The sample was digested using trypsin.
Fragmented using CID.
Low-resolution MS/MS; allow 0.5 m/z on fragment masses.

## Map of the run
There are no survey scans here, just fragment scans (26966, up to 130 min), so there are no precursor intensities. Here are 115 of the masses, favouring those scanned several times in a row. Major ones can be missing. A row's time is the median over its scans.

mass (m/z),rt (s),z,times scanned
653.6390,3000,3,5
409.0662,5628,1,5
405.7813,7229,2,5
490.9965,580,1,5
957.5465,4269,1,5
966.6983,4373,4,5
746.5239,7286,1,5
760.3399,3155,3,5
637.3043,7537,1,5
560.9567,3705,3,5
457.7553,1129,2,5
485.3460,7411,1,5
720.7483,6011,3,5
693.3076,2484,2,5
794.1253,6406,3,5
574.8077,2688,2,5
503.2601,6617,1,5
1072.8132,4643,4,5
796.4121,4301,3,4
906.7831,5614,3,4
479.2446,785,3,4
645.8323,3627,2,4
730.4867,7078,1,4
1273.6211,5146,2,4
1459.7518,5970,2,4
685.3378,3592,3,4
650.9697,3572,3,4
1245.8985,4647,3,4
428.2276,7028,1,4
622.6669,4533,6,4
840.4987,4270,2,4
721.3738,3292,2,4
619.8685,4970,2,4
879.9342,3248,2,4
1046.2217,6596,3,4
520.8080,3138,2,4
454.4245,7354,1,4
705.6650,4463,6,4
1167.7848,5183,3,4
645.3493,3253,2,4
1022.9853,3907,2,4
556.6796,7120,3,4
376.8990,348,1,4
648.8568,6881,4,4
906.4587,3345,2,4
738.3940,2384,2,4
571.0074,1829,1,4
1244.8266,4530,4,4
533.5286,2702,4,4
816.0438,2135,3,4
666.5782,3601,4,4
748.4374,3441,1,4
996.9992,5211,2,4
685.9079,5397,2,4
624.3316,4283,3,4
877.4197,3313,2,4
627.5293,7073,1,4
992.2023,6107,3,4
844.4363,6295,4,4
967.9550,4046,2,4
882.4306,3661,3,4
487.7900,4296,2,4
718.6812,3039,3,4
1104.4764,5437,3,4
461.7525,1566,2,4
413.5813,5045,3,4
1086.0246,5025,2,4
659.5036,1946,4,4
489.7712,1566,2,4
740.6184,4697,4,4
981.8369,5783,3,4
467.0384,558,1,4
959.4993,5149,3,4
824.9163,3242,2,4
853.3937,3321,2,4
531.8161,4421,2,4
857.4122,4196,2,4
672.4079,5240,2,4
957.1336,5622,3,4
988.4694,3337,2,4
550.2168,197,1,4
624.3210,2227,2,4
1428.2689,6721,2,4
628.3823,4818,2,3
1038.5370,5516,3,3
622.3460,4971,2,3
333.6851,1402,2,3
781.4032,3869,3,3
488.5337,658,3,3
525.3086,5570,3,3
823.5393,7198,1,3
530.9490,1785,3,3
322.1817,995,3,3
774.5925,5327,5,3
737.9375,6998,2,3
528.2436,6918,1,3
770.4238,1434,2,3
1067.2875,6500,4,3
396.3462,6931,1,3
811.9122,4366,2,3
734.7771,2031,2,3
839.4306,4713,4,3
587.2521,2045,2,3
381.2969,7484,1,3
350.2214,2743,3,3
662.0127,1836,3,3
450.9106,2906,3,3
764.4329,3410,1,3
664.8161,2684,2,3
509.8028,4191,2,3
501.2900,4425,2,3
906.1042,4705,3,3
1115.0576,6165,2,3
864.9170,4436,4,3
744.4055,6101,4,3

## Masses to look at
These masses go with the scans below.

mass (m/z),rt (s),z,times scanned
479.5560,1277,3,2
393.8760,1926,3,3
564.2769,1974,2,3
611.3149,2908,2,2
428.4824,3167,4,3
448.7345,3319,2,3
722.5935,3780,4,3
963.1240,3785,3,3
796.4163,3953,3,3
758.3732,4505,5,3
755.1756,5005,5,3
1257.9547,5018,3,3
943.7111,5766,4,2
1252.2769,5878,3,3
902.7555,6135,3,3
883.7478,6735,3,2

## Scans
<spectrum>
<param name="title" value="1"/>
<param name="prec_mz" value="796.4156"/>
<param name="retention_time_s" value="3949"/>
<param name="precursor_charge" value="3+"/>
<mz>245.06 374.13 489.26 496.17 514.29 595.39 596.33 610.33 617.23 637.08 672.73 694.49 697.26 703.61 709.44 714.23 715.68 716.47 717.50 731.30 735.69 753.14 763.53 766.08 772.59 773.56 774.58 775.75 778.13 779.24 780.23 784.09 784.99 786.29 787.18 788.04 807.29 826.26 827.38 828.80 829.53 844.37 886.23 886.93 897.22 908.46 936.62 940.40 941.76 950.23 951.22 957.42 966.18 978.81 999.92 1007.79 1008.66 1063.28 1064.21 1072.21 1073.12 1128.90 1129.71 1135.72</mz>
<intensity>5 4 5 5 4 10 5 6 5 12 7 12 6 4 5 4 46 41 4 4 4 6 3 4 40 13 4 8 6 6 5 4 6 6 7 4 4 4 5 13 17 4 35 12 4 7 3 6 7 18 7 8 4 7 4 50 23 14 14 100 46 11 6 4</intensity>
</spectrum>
Sequences that fit:
1) MLEDQNLISAHGK(+42.01)TIVVYGTR, probability 99%
Ions assigned:
  1072.21 y19^2
  1007.79 y18^2
  772.59 y14^2
  886.23 y16^2
  950.23 y17^2
  1063.28 y19-18^2
  828.80 y15^2
  637.08 y11^2
  694.49 y6
  1128.90 y20^2
  595.39 y5
  957.42 b8
  908.46 y8
  496.17 y4
  827.38 b7-17
  489.26 b4
  245.06 b2
  596.33 y5 13C
  617.23 b5
  844.37 b7
  1135.72 y10
  374.13 b3
  897.22 b16^2
  731.30 b6

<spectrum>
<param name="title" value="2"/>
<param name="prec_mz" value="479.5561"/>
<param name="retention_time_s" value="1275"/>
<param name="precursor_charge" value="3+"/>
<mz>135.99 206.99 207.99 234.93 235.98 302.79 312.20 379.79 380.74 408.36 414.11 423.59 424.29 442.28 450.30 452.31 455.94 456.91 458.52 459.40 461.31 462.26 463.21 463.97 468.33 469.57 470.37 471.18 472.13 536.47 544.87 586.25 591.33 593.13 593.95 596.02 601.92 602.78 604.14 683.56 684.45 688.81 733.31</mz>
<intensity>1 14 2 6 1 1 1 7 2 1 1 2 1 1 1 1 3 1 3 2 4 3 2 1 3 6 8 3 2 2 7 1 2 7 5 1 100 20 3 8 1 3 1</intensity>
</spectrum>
Sequences that fit:
1) AYNNQIEYEHR, probability 99%
Ions assigned:
  601.92 y9^2
  206.99 a2
  683.56 y10^2
  544.87 y8^2
  234.93 b2
  455.94 y10^3
  604.14 y4
  423.59 y6^2

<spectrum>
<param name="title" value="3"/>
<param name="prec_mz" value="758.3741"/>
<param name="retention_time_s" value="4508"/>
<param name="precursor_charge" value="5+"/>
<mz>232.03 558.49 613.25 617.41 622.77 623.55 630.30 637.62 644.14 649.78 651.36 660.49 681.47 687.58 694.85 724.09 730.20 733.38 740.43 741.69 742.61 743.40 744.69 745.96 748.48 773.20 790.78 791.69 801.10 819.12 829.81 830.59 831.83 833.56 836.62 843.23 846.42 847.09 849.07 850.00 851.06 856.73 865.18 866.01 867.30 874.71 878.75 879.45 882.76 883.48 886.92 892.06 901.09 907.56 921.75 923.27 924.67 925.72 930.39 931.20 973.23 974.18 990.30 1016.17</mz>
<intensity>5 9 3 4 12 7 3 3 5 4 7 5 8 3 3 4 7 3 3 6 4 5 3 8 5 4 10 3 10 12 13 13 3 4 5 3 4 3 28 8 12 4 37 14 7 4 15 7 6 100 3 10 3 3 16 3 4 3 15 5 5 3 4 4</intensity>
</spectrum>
Sequences that fit:
1) C(+57.02)VEQIIEKDEGPFYTHLGAGPNVAAIREIM(+15.99)EER, probability 99%
Ions assigned:
  865.18 y16^2
  849.07 y23^3
  921.75 y17^2
  930.39 y25^3
  829.81 y22^3
  622.77 b10^2
  892.06 y24^3
  801.10 y14^2
  558.49 b9^2
  743.40 b6
  232.03 a2
  630.30 b5
  613.25 b5-17

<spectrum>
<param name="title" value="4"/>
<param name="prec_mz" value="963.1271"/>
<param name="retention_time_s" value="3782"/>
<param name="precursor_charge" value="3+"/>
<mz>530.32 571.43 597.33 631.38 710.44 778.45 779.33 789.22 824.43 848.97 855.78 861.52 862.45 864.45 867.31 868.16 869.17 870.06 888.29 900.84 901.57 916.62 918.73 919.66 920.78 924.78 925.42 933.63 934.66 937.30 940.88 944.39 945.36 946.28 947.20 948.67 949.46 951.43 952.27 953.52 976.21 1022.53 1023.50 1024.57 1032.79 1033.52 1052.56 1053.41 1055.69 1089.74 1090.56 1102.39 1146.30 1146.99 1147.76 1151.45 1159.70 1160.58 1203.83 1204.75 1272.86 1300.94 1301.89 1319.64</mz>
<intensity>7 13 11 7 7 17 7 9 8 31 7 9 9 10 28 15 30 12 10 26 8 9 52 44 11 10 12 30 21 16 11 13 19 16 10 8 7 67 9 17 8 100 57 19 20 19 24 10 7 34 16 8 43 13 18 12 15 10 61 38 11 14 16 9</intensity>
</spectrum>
Sequences that fit:
1) STVGHDLNLDVC(+57.02)SK(+42.01)C(+57.02)HPFFTGK(+42.01)QR, probability 85%
2) none of these, probability 15%
Ions assigned:
  1022.53 y8
  1203.83 y19^2
  1023.50 y8 13C
  918.73 y14^2
  1146.30 y18^2
  1089.74 y17^2
  933.63 b16^2
  869.17 y13^2
  1052.56 b10
  1032.79 y16^2
  778.45 y6
  937.30 b9
  1159.70 y9
  1300.94 y21^2
  925.42 y7
  1151.45 b11
  597.33 b6
  1160.58 y9 13C
  1053.41 b10 13C
  789.22 y12^2
  1319.64 y10
  824.43 b8
  976.21 y15^2
  779.33 y6 13C
  855.78 b15-18^2
  530.32 y4
  631.38 y5
  1055.69 b18^2
  710.44 b7

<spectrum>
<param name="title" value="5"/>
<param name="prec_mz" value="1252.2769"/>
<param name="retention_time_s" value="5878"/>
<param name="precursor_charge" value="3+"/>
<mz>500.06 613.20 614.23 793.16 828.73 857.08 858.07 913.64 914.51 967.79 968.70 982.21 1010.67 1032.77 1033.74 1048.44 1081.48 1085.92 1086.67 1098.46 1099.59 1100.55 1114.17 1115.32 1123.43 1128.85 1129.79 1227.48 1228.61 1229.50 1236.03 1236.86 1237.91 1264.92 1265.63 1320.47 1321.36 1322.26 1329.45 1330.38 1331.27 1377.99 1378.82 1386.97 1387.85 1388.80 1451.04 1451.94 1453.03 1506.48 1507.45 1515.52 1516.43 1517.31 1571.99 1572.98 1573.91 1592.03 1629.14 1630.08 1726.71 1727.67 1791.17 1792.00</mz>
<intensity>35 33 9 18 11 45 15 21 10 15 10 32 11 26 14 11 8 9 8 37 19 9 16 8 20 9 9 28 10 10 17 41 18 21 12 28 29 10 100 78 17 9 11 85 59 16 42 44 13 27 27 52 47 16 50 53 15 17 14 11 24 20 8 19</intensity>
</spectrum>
Sequences that fit:
1) C(+57.02)VEQ(-17.03)IIEKDEGPFYTHLGAGPNVAAIREIMEER, probability 70%
2) none of these, probability 30%
Ions assigned:
  1329.45 y24^2
  1386.97 y25^2
  1515.52 y27^2
  1571.99 y28^2
  857.08 y16^2
  1451.04 y26^2
  1098.46 b9
  500.06 b4
  613.20 b5
  982.21 y18^2
  1227.48 b10
  1032.77 y19^2
  1726.71 b31^2
  913.64 y17^2
  1264.92 y23^2
  1099.59 b9 13C
  793.16 y14^2
  1236.03 y22^2
  1114.17 y20^2
  967.79 y26^3
  1048.44 y28^3
  1010.67 y27^3
  1228.61 b10 13C
  1085.92 b19^2 or y29^3
  1791.17 b32^2
  1081.48 b9-17

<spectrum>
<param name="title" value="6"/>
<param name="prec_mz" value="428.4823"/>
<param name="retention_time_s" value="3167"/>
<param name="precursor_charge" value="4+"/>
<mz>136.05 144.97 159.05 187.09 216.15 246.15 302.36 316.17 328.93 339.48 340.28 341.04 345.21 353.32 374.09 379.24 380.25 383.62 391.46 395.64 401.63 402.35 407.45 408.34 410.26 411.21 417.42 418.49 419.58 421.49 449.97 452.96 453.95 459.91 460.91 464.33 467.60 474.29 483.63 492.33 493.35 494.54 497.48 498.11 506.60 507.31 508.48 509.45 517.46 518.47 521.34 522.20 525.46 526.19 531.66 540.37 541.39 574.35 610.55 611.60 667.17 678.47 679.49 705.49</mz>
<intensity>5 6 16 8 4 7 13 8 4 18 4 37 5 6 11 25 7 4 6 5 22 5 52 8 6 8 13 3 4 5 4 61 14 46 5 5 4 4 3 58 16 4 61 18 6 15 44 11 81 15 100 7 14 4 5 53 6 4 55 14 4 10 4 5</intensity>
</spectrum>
Sequences that fit:
1) HGLALWEAKMAEKAR, probability 99%
Ions assigned:
  517.46 y9^2
  452.96 y8^2
  492.33 b5
  610.55 y10^2
  407.45 y10^3
  379.24 b4
  493.35 b5 13C
  159.05 imm. W
  525.46 y14^3
  417.42 y7^2
  302.36 y8^3
  678.47 b6
  380.25 b4 13C
  246.15 y2
  705.49 y6
  574.35 y5
  679.49 b6 13C
  474.29 b5-18

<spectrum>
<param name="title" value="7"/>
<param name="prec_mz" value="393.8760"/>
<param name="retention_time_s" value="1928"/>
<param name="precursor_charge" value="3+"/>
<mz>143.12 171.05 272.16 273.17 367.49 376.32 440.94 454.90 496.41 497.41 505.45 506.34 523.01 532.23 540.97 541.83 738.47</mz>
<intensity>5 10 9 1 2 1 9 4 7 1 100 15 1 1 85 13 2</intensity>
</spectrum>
Sequences that fit:
1) VAEFFGKEPR, probability 99%
Ions assigned:
  505.45 y8^2
  540.97 y9^2
  171.05 b2
  272.16 y2
  440.94 y7^2
  496.41 y8-18^2
  143.12 a2
  454.90 b8^2

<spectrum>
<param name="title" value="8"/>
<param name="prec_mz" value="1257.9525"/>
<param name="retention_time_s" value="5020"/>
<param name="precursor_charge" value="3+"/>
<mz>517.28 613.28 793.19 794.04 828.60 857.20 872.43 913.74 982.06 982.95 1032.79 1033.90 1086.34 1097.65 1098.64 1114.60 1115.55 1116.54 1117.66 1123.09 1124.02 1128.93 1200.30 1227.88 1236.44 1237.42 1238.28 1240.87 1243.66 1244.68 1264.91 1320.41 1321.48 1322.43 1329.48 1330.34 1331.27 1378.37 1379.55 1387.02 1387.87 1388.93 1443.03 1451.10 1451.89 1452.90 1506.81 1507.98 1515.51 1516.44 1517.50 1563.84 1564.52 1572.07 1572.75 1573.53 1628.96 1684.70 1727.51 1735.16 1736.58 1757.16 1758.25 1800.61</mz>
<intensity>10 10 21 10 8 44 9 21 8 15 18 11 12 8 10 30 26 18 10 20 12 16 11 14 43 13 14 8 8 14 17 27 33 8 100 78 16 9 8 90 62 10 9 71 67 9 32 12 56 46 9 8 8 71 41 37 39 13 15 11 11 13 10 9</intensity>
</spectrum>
Relative to scan 3, the neutral mass is about 16.00 Da lighter. Shifted by that mass, divided by the ion's charge: that scan's y14^2 to 793.19, y16^2 to 857.20, y17^2 to 913.74.
Sequences that fit:
1) C(+57.02)VEQIIEKDEGPFYTHLGAGPNVAAIREIMEER, probability 99%
Ions assigned:
  1329.48 y24^2
  1387.02 y25^2
  1451.10 y26^2
  1572.07 y28^2
  1515.51 y27^2
  857.20 y16^2
  1236.44 y22^2
  913.74 y17^2
  793.19 y14^2
  1123.09 b20^2
  1032.79 y19^2 or b28^3
  1264.91 y23^2
  1128.93 y30^3
  1244.68 b10
  1757.16 y31^2
  1200.30 b32^3
  1735.16 b31^2
  1098.64 b9-17
  517.28 b4
  613.28 b5-17
  872.43 b7
  982.06 y18^2
  1097.65 b9-18
  828.60 y15^2

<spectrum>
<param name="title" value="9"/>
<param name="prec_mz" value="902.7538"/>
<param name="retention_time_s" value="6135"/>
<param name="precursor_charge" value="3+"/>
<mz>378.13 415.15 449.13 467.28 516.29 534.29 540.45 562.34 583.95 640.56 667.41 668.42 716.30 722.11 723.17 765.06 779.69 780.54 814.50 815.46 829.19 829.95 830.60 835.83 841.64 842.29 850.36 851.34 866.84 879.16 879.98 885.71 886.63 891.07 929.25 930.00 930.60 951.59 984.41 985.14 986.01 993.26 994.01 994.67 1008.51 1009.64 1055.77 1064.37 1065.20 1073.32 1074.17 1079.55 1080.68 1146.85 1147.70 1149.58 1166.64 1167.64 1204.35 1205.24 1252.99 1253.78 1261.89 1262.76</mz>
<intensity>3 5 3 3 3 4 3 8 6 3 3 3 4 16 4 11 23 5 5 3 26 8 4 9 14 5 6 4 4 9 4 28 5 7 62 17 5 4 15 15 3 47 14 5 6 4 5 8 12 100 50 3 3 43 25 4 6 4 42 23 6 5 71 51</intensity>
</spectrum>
Sequences that fit:
1) ALDDFC(+57.02)QSLVDYLSAGHFSIYER, probability 99%
Ions assigned:
  1073.32 y18^2
  1261.89 y21^2
  929.25 y16^2
  993.26 y17^2
  1146.85 y19^2
  1204.35 y20^2
  885.71 y15^2
  829.19 y14^2
  779.69 y13^2
  722.11 y12^2 or b6
  984.41 y17-18^2 or y17-17^2
  765.06 y19^3
  1064.37 b19^2 or y18-18^2
  1166.64 y10
  850.36 b7
  1008.51 y8
  415.15 b4
  1009.64 y8 13C
  1167.64 y10 13C
  951.59 y7
  1079.55 y9
  449.13 y3-18
  667.41 y5
  640.56 y11^2
  1080.68 y9 13C
  467.28 y3

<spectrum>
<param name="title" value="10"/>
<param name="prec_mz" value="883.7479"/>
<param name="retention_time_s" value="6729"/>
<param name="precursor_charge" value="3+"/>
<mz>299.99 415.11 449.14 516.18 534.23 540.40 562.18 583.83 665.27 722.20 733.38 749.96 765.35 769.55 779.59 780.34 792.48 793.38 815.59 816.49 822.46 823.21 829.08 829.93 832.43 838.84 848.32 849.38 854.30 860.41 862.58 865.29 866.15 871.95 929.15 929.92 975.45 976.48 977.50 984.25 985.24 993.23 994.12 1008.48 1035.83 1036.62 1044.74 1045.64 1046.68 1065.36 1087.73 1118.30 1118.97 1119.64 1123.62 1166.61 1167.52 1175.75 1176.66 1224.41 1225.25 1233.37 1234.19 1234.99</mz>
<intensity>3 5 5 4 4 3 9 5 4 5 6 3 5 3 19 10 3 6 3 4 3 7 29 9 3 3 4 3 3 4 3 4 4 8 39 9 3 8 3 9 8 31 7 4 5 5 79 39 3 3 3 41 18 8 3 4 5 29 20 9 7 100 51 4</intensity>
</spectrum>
Against scan 9, the neutral mass is about 57.02 Da lighter. Recurring here: scan 9's b4, y8, y10, y13^2, y14^2, y16^2 and y17^2. Moved by the same mass, divided by the ion's charge: that scan's b7 to 793.38, y18^2 to 1044.74, y19^2 to 1118.30, y20^2 to 1175.75, y21^2 to 1233.37.
Sequences that fit:
1) ALDDFCQSLVDYLSAGHFSIYER, probability 99%
Ions assigned:
  1233.37 y21^2
  1044.74 y18^2
  1118.30 y19^2
  929.15 y16^2
  993.23 y17^2
  829.08 y14^2
  1175.75 y20^2
  779.59 y13^2
  984.25 y17-18^2
  562.18 b5
  1224.41 y21-18^2 or y21-17^2
  976.48 b9-17
  793.38 b7
  415.11 b4
  665.27 b6
  1166.61 y10
  1008.48 y8
  977.50 b9-17 13C
  975.45 b9-18

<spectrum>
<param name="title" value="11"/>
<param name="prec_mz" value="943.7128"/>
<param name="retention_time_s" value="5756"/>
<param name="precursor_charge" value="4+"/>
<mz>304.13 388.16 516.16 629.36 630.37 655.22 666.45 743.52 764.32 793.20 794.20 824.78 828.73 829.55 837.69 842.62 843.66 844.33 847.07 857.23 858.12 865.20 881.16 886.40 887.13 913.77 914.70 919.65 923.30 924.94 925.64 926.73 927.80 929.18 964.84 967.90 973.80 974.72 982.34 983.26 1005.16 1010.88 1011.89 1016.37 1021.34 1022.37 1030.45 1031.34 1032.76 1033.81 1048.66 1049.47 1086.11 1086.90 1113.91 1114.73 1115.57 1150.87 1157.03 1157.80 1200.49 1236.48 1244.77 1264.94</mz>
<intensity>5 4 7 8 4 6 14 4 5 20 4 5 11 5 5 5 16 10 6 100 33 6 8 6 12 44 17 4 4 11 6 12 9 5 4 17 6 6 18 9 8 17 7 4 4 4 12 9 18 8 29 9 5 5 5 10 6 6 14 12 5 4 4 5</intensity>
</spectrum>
The same neutral mass as scan 8, in a different charge state, but 12 min later. The peaks in common include scan 8's b10, y14^2, y15^2, y16^2, y17^2 and y18^2.
Sequences that fit:
1) C(+57.02)VEQIIEKDEGPFYTHLGAGPNVAAIREIMEER, probability 99%
Ions assigned:
  857.23 y16^2
  913.77 y17^2
  793.20 y14^2
  1032.76 y19^2 or b28^3
  982.34 y18^2
  1010.88 y27^3
  967.90 y26^3
  843.66 y23^3
  1157.03 b31^3
  1030.45 b17^2
  828.73 y15^2
  924.94 y25^3
  844.33 a7
  304.13 y2
  743.52 b6
  1244.77 b10

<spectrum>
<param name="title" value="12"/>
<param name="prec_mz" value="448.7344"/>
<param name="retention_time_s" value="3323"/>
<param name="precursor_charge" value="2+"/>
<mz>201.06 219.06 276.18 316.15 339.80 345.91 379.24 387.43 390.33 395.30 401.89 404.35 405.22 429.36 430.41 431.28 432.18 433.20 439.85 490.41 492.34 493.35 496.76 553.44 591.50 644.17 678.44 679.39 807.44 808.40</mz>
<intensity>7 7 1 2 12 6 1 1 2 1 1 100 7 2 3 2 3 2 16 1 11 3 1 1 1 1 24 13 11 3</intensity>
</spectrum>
Against scan 6, this peptide measures about 814.45 Da lighter. Shared peaks include scan 6's b4, b5 and b6.
Sequences that fit:
1) HGLALWEA, probability 98%
Ions assigned:
  404.35 b7^2
  678.44 b6
  439.85 parent-18^2
  679.39 b6 13C
  339.80 b6^2
  807.44 b7
  492.34 b5
  201.06 y2-18
  405.22 y3
  219.06 y2
  808.40 b7 13C
  493.35 b5 13C
  379.24 b4

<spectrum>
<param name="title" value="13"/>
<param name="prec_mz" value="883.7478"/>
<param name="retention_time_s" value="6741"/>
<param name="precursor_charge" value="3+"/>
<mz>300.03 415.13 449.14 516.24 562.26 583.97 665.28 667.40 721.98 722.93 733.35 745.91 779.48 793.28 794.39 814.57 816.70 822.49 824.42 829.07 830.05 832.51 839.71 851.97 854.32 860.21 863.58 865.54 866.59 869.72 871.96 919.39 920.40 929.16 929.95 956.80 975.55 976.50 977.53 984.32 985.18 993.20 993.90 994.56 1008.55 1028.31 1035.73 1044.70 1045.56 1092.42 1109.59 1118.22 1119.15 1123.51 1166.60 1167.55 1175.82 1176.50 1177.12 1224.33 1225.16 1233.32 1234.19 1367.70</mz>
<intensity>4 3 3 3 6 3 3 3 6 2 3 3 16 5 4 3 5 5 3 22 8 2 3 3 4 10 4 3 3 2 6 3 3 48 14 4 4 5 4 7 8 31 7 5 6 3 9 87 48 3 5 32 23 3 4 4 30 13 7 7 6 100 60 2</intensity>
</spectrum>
The same precursor as scan 10 and at about the same time. Recurring here: that scan's y13^2, y14^2, y16^2, y17^2, y18^2, y19^2, y20^2 and y21^2.
Sequences that fit:
1) ALDDFCQSLVDYLSAGHFSIYER, probability 99%
Ions assigned:
  1233.32 y21^2
  1044.70 y18^2
  929.16 y16^2
  1118.22 y19^2
  993.20 y17^2
  1175.82 y20^2
  829.07 y14^2
  779.48 y13^2
  860.21 y22^3
  1035.73 b19^2 or y18-18^2
  1008.55 y8
  721.98 y12^2
  976.50 b9-17
  793.28 b7
  1166.60 y10
  977.53 b9-17 13C
  300.03 b3
  975.55 b9-18
  814.57 y6
  665.28 b6
  415.13 b4
  667.40 y5

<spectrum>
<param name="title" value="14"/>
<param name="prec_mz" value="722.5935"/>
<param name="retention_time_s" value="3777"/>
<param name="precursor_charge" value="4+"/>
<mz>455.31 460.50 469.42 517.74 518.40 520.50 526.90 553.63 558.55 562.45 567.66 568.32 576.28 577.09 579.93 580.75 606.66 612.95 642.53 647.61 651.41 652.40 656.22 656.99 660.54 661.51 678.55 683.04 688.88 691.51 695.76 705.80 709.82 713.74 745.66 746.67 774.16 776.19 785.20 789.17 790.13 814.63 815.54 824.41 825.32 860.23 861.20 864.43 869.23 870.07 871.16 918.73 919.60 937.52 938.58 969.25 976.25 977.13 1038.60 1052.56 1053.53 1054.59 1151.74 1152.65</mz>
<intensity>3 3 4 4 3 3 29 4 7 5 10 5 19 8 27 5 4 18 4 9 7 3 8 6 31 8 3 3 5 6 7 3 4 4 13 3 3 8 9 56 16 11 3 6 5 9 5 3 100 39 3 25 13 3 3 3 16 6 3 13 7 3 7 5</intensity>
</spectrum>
Sequences that fit:
1) STVGHDLNLDVC(+57.02)SK(+42.01)C(+57.02)HPFFTGK(+42.01)QR, probability 40%
2) none of these, probability 60%
Ions assigned:
  869.23 y13^2
  789.17 y12^2
  660.54 y10^2
  526.90 b10^2
  579.93 y13^3
  918.73 y14^2
  576.28 b11^2
  612.95 y14^3
  976.25 y15^2
  745.66 y11^2
  1052.56 b10
  785.20 b14^2
  656.22 b12^2
  1053.53 b10 13C
  824.41 b8
  937.52 b9

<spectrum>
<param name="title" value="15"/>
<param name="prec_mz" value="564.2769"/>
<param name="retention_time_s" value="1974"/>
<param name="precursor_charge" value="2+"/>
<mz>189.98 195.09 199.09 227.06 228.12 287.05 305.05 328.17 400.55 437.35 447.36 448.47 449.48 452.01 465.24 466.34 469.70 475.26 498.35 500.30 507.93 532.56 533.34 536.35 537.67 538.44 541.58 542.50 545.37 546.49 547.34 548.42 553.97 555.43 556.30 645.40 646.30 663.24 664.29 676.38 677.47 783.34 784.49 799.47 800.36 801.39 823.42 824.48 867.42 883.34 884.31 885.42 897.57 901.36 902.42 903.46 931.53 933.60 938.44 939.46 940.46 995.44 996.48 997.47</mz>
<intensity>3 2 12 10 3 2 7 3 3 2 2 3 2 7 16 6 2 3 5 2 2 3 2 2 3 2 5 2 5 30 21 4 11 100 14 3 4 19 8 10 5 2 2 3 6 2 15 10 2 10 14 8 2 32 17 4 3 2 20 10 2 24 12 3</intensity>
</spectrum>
Sequences that fit: unassigned

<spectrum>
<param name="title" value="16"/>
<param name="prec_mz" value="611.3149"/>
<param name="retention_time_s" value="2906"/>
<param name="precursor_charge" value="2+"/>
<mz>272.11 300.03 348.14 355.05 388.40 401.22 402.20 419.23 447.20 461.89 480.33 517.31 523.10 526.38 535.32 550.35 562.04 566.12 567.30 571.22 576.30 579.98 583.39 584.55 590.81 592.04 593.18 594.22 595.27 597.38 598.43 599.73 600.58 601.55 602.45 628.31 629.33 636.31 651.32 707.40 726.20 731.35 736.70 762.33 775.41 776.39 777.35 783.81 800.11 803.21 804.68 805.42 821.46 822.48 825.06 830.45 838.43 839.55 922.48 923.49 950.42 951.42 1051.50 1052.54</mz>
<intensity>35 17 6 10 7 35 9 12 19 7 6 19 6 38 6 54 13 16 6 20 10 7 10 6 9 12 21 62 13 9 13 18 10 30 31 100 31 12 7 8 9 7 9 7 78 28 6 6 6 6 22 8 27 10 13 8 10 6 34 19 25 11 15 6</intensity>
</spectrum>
Relative to scan 7, the neutral mass is about 42.01 Da heavier. Moved by the same mass, divided by the ion's charge: scan 7's y7^2 to 461.89, y8^2 to 526.38, y9^2 to 562.04.
Sequences that fit:
1) VAEFFGK(+42.01)EPR, probability 99%
Ions assigned:
  628.31 y5
  775.41 y6
  594.22 b5
  526.38 y8^2
  272.11 y2 or a3
  401.22 y3
  922.48 y7
  629.33 y5 13C
  602.45 parent-18^2
  776.39 y6 13C
  821.46 b7
  950.42 b8
  571.22 y4
  923.49 y7 13C
  447.20 b4
  300.03 b3
  1051.50 y8
  562.04 y9^2
  595.27 b5 13C
  419.23 a4
  951.42 b8 13C
  822.48 b7 13C
  576.30 b5-18
  402.20 y3 13C
  461.89 y7^2
  388.40 y6^2
  651.32 b6
  1052.54 y8 13C

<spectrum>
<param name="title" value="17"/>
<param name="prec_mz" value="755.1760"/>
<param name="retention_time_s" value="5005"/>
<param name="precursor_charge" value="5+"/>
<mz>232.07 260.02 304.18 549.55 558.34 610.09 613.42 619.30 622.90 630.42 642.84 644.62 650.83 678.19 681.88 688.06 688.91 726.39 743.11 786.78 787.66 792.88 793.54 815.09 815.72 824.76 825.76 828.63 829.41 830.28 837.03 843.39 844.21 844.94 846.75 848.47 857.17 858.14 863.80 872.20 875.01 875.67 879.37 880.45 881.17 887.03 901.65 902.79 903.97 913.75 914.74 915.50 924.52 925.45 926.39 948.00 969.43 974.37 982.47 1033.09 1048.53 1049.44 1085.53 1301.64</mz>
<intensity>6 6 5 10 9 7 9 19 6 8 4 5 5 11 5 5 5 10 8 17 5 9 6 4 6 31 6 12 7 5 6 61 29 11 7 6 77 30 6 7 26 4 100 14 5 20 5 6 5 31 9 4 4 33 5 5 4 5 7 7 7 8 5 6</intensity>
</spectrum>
Same neutral mass as scan 8, at another charge and at about the same time. Shared peaks include scan 8's y14^2, y15^2, y16^2 and y17^2.
Sequences that fit:
1) C(+57.02)VEQIIEKDEGPFYTHLGAGPNVAAIREIMEER, probability 99%
Ions assigned:
  857.17 y16^2
  843.39 y23^3
  913.75 y17^2
  824.76 y22^3
  828.63 y15^2
  726.39 b6-17
  792.88 y14^2
  558.34 b9^2
  630.42 b5
  622.90 b10^2
  260.02 b2
  232.07 a2
  1301.64 b11
  304.18 y2

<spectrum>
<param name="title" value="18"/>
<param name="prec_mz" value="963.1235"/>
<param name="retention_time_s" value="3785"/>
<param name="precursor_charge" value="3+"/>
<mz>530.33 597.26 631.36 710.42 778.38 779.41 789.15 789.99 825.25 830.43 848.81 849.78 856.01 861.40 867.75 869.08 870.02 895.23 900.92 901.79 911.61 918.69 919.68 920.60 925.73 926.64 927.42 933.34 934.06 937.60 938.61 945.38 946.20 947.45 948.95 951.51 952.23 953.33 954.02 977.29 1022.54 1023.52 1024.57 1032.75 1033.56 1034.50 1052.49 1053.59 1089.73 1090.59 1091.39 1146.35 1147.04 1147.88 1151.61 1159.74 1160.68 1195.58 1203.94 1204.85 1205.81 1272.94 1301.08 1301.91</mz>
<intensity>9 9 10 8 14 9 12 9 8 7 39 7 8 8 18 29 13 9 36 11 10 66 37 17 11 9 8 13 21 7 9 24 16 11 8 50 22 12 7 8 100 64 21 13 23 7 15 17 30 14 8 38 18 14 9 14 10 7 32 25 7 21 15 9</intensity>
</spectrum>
The same precursor as scan 4 and at about the same time. Shared peaks include scan 4's y12^2, y13^2, y14^2, y16^2, y17^2, y18^2, y19^2 and y21^2.
Sequences that fit:
1) STVGHDLNLDVC(+57.02)SK(+42.01)C(+57.02)HPFFTGK(+42.01)QR, probability 85%
2) none of these, probability 15%
Ions assigned:
  1022.54 y8
  918.69 y14^2
  1023.52 y8 13C
  848.81 y20^3
  1146.35 y18^2
  900.92 y22^3
  1203.94 y19^2
  1089.73 y17^2
  869.08 y13^2
  867.75 y21^3
  1052.49 b10
  1301.08 y21^2
  778.38 y6
  1159.74 y9
  933.34 b16^2
  1032.75 y16^2
  789.15 y12^2
  1160.68 y9 13C
  631.36 y5
  597.26 b6
  1151.61 b11
  530.33 y4
  779.41 y6 13C
  856.01 b15-18^2
  710.42 b7
  937.60 b9

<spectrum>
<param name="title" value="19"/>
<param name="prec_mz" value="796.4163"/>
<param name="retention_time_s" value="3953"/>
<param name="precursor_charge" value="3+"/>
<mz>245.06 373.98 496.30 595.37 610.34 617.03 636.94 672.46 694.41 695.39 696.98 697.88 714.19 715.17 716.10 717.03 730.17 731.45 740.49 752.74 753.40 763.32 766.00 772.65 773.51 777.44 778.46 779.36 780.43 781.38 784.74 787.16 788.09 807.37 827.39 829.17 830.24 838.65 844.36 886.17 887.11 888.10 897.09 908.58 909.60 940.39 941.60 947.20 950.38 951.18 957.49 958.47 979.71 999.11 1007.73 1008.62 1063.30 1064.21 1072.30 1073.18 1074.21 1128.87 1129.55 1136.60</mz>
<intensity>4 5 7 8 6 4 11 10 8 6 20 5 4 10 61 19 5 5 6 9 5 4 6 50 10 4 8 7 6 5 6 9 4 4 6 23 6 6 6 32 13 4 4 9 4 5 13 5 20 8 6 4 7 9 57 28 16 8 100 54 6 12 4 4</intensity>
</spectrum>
The same precursor as scan 1 and at about the same time. Shared peaks include scan 1's y11^2, y14^2, y15^2, y16^2, y17^2, y18^2, y19^2 and y20^2.
Sequences that fit:
1) MLEDQNLISAHGK(+42.01)TIVVYGTR, probability 99%
Ions assigned:
  1072.30 y19^2
  716.10 y13^2
  1007.73 y18^2
  772.65 y14^2
  886.17 y16^2
  829.17 y15^2
  950.38 y17^2
  1063.30 y19-18^2
  1128.87 y20^2
  636.94 y11^2
  672.46 y12^2
  715.17 y19^3
  908.58 y8
  752.74 y20^3
  694.41 y6
  595.37 y5
  496.30 y4
  844.36 b7
  957.49 b8
  827.39 b7-17
  740.49 b13^2
  940.39 b8-17
  909.60 y8 13C
  807.37 y7
  958.47 b8 13C
  897.09 b16^2
  245.06 b2

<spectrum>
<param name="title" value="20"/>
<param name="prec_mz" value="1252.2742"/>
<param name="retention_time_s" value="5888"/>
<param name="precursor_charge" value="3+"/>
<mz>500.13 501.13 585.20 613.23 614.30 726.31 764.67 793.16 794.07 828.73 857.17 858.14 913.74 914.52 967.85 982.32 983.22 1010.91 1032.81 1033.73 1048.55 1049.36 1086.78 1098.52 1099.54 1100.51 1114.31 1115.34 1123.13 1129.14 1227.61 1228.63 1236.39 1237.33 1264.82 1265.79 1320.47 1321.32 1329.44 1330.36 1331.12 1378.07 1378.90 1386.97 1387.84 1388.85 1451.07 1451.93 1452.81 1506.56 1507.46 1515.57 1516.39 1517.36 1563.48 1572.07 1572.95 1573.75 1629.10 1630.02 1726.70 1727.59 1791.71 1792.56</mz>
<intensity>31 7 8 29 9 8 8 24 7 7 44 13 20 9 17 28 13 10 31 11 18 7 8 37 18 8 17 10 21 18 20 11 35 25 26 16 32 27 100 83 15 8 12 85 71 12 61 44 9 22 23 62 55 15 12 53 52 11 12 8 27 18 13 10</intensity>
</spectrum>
Relative to scan 11, the neutral mass is about 17.02 Da lighter. Shared peaks include that scan's y14^2, y15^2, y16^2, y17^2, y18^2 and y26^3. Shifted by that mass: that scan's b6 to 726.31, b10 to 1227.61.
Sequences that fit:
1) C(+39.99)VEQIIEKDEGPFYTHLGAGPNVAAIREIMEER, probability 70%
2) none of these, probability 30%
Ions assigned:
  1329.44 y24^2
  1386.97 y25^2
  1515.57 y27^2
  1451.07 y26^2
  1572.07 y28^2
  857.17 y16^2
  1098.52 b9
  1236.39 y22^2
  1032.81 y19^2
  500.13 b4
  613.23 b5
  982.32 y18^2
  1726.70 b31^2
  1264.82 y23^2
  793.16 y14^2
  1227.61 b10
  913.74 y17^2
  1048.55 y28^3
  1099.54 b9 13C
  967.85 y26^3
  1114.31 y20^2 or b20^2
  1228.63 b10 13C
  585.20 a5
  726.31 b6
  501.13 b4 13C
  828.73 y15^2

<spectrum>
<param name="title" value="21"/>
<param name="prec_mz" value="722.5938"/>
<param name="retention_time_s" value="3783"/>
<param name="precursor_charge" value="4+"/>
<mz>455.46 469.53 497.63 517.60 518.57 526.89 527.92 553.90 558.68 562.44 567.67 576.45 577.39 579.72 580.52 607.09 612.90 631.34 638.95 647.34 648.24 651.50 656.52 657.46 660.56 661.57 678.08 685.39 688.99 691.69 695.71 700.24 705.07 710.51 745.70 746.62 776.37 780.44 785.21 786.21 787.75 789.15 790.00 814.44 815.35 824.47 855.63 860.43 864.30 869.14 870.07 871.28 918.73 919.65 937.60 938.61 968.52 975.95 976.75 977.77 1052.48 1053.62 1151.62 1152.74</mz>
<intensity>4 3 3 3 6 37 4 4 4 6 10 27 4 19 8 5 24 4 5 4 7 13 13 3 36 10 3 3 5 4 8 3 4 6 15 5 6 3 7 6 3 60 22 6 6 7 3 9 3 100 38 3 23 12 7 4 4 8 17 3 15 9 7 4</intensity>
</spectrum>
Sequences that fit:
1) STVGHDLNLDVC(+57.02)SK(+42.01)C(+57.02)HPFFTGK(+42.01)QR, probability 40%
2) none of these, probability 60%
Ions assigned:
  869.14 y13^2
  789.15 y12^2
  526.89 b10^2
  660.56 y10^2
  576.45 b11^2
  612.90 y14^3
  918.73 y14^2
  579.72 y13^3
  745.70 y11^2
  1052.48 b10
  656.52 b12^2
  1053.62 b10 13C
  975.95 y15^2
  824.47 b8
  1151.62 b11
  937.60 b9
  1152.74 b11 13C
  938.61 b9 13C
  631.34 y5

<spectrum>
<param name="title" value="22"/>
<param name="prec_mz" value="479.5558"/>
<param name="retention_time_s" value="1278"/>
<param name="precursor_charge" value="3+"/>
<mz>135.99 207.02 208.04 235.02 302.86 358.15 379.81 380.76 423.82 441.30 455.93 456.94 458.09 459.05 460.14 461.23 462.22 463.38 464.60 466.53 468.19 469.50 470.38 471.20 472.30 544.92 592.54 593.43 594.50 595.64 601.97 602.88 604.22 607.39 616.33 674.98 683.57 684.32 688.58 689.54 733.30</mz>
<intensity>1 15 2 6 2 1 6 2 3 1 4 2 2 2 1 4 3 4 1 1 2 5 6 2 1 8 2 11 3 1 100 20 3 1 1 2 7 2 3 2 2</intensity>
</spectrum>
Same precursor as scan 2 and at about the same time. The peaks in common include scan 2's b2, y4, y6^2, y8^2, y9^2 and y10^2.
Sequences that fit:
1) AYNNQIEYEHR, probability 99%
Ions assigned:
  601.97 y9^2
  207.02 a2
  544.92 y8^2
  683.57 y10^2
  235.02 b2
  604.22 y4
  423.82 y6^2
  733.30 y5

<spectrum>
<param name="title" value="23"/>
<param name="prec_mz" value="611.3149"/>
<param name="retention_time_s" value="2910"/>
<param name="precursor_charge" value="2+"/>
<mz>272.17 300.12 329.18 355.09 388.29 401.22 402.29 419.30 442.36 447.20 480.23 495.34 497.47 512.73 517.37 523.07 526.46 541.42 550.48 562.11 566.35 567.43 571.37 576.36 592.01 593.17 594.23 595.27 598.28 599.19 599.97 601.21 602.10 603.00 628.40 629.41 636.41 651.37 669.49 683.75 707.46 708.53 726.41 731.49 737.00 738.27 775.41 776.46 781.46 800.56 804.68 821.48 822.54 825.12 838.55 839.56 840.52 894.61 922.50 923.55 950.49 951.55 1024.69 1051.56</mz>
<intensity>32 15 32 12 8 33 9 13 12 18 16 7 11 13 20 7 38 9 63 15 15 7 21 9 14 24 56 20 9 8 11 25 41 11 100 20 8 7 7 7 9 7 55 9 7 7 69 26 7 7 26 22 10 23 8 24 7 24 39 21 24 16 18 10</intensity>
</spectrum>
The same precursor as scan 16 and at about the same time. Recurring here: that scan's y3, y4, y5, y6, y6^2, y7, y8 and y8^2.
Sequences that fit:
1) VAEFFGK(+42.01)EPR, probability 99%
Ions assigned:
  628.40 y5
  775.41 y6
  594.23 b5
  602.10 parent-18^2
  922.50 y7
  526.46 y8^2
  401.22 y3
  272.17 y2 or a3
  776.46 y6 13C
  950.49 b8
  821.48 b7
  923.55 y7 13C
  571.37 y4
  595.27 b5 13C
  629.41 y5 13C
  447.20 b4
  951.55 b8 13C
  300.12 b3
  566.35 a5
  419.30 a4
  1051.56 y8
  822.54 b7 13C
  402.29 y3 13C
  576.36 b5-18
  388.29 y6^2
  651.37 b6

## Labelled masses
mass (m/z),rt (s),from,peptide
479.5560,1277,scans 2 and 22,AYNNQIEYEHR
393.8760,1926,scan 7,VAEFFGKEPR
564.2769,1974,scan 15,unknown
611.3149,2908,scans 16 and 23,VAEFFGK(+42.01)EPR
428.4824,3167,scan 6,HGLALWEAKMAEKAR
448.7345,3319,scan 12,HGLALWEA
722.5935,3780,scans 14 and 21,STVGHDLNLDVC(+57.02)SK(+42.01)C(+57.02)HPFFTGK(+42.01)QR (only a guess)
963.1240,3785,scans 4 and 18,STVGHDLNLDVC(+57.02)SK(+42.01)C(+57.02)HPFFTGK(+42.01)QR
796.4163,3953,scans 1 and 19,MLEDQNLISAHGK(+42.01)TIVVYGTR
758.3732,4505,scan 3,C(+57.02)VEQIIEKDEGPFYTHLGAGPNVAAIREIM(+15.99)EER
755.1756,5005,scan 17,C(+57.02)VEQIIEKDEGPFYTHLGAGPNVAAIREIMEER
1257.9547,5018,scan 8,C(+57.02)VEQIIEKDEGPFYTHLGAGPNVAAIREIMEER
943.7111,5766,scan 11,C(+57.02)VEQIIEKDEGPFYTHLGAGPNVAAIREIMEER
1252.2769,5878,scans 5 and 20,C(+57.02)VEQ(-17.03)IIEKDEGPFYTHLGAGPNVAAIREIMEER (uncertain)
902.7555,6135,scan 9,ALDDFC(+57.02)QSLVDYLSAGHFSIYER
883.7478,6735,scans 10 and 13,ALDDFCQSLVDYLSAGHFSIYER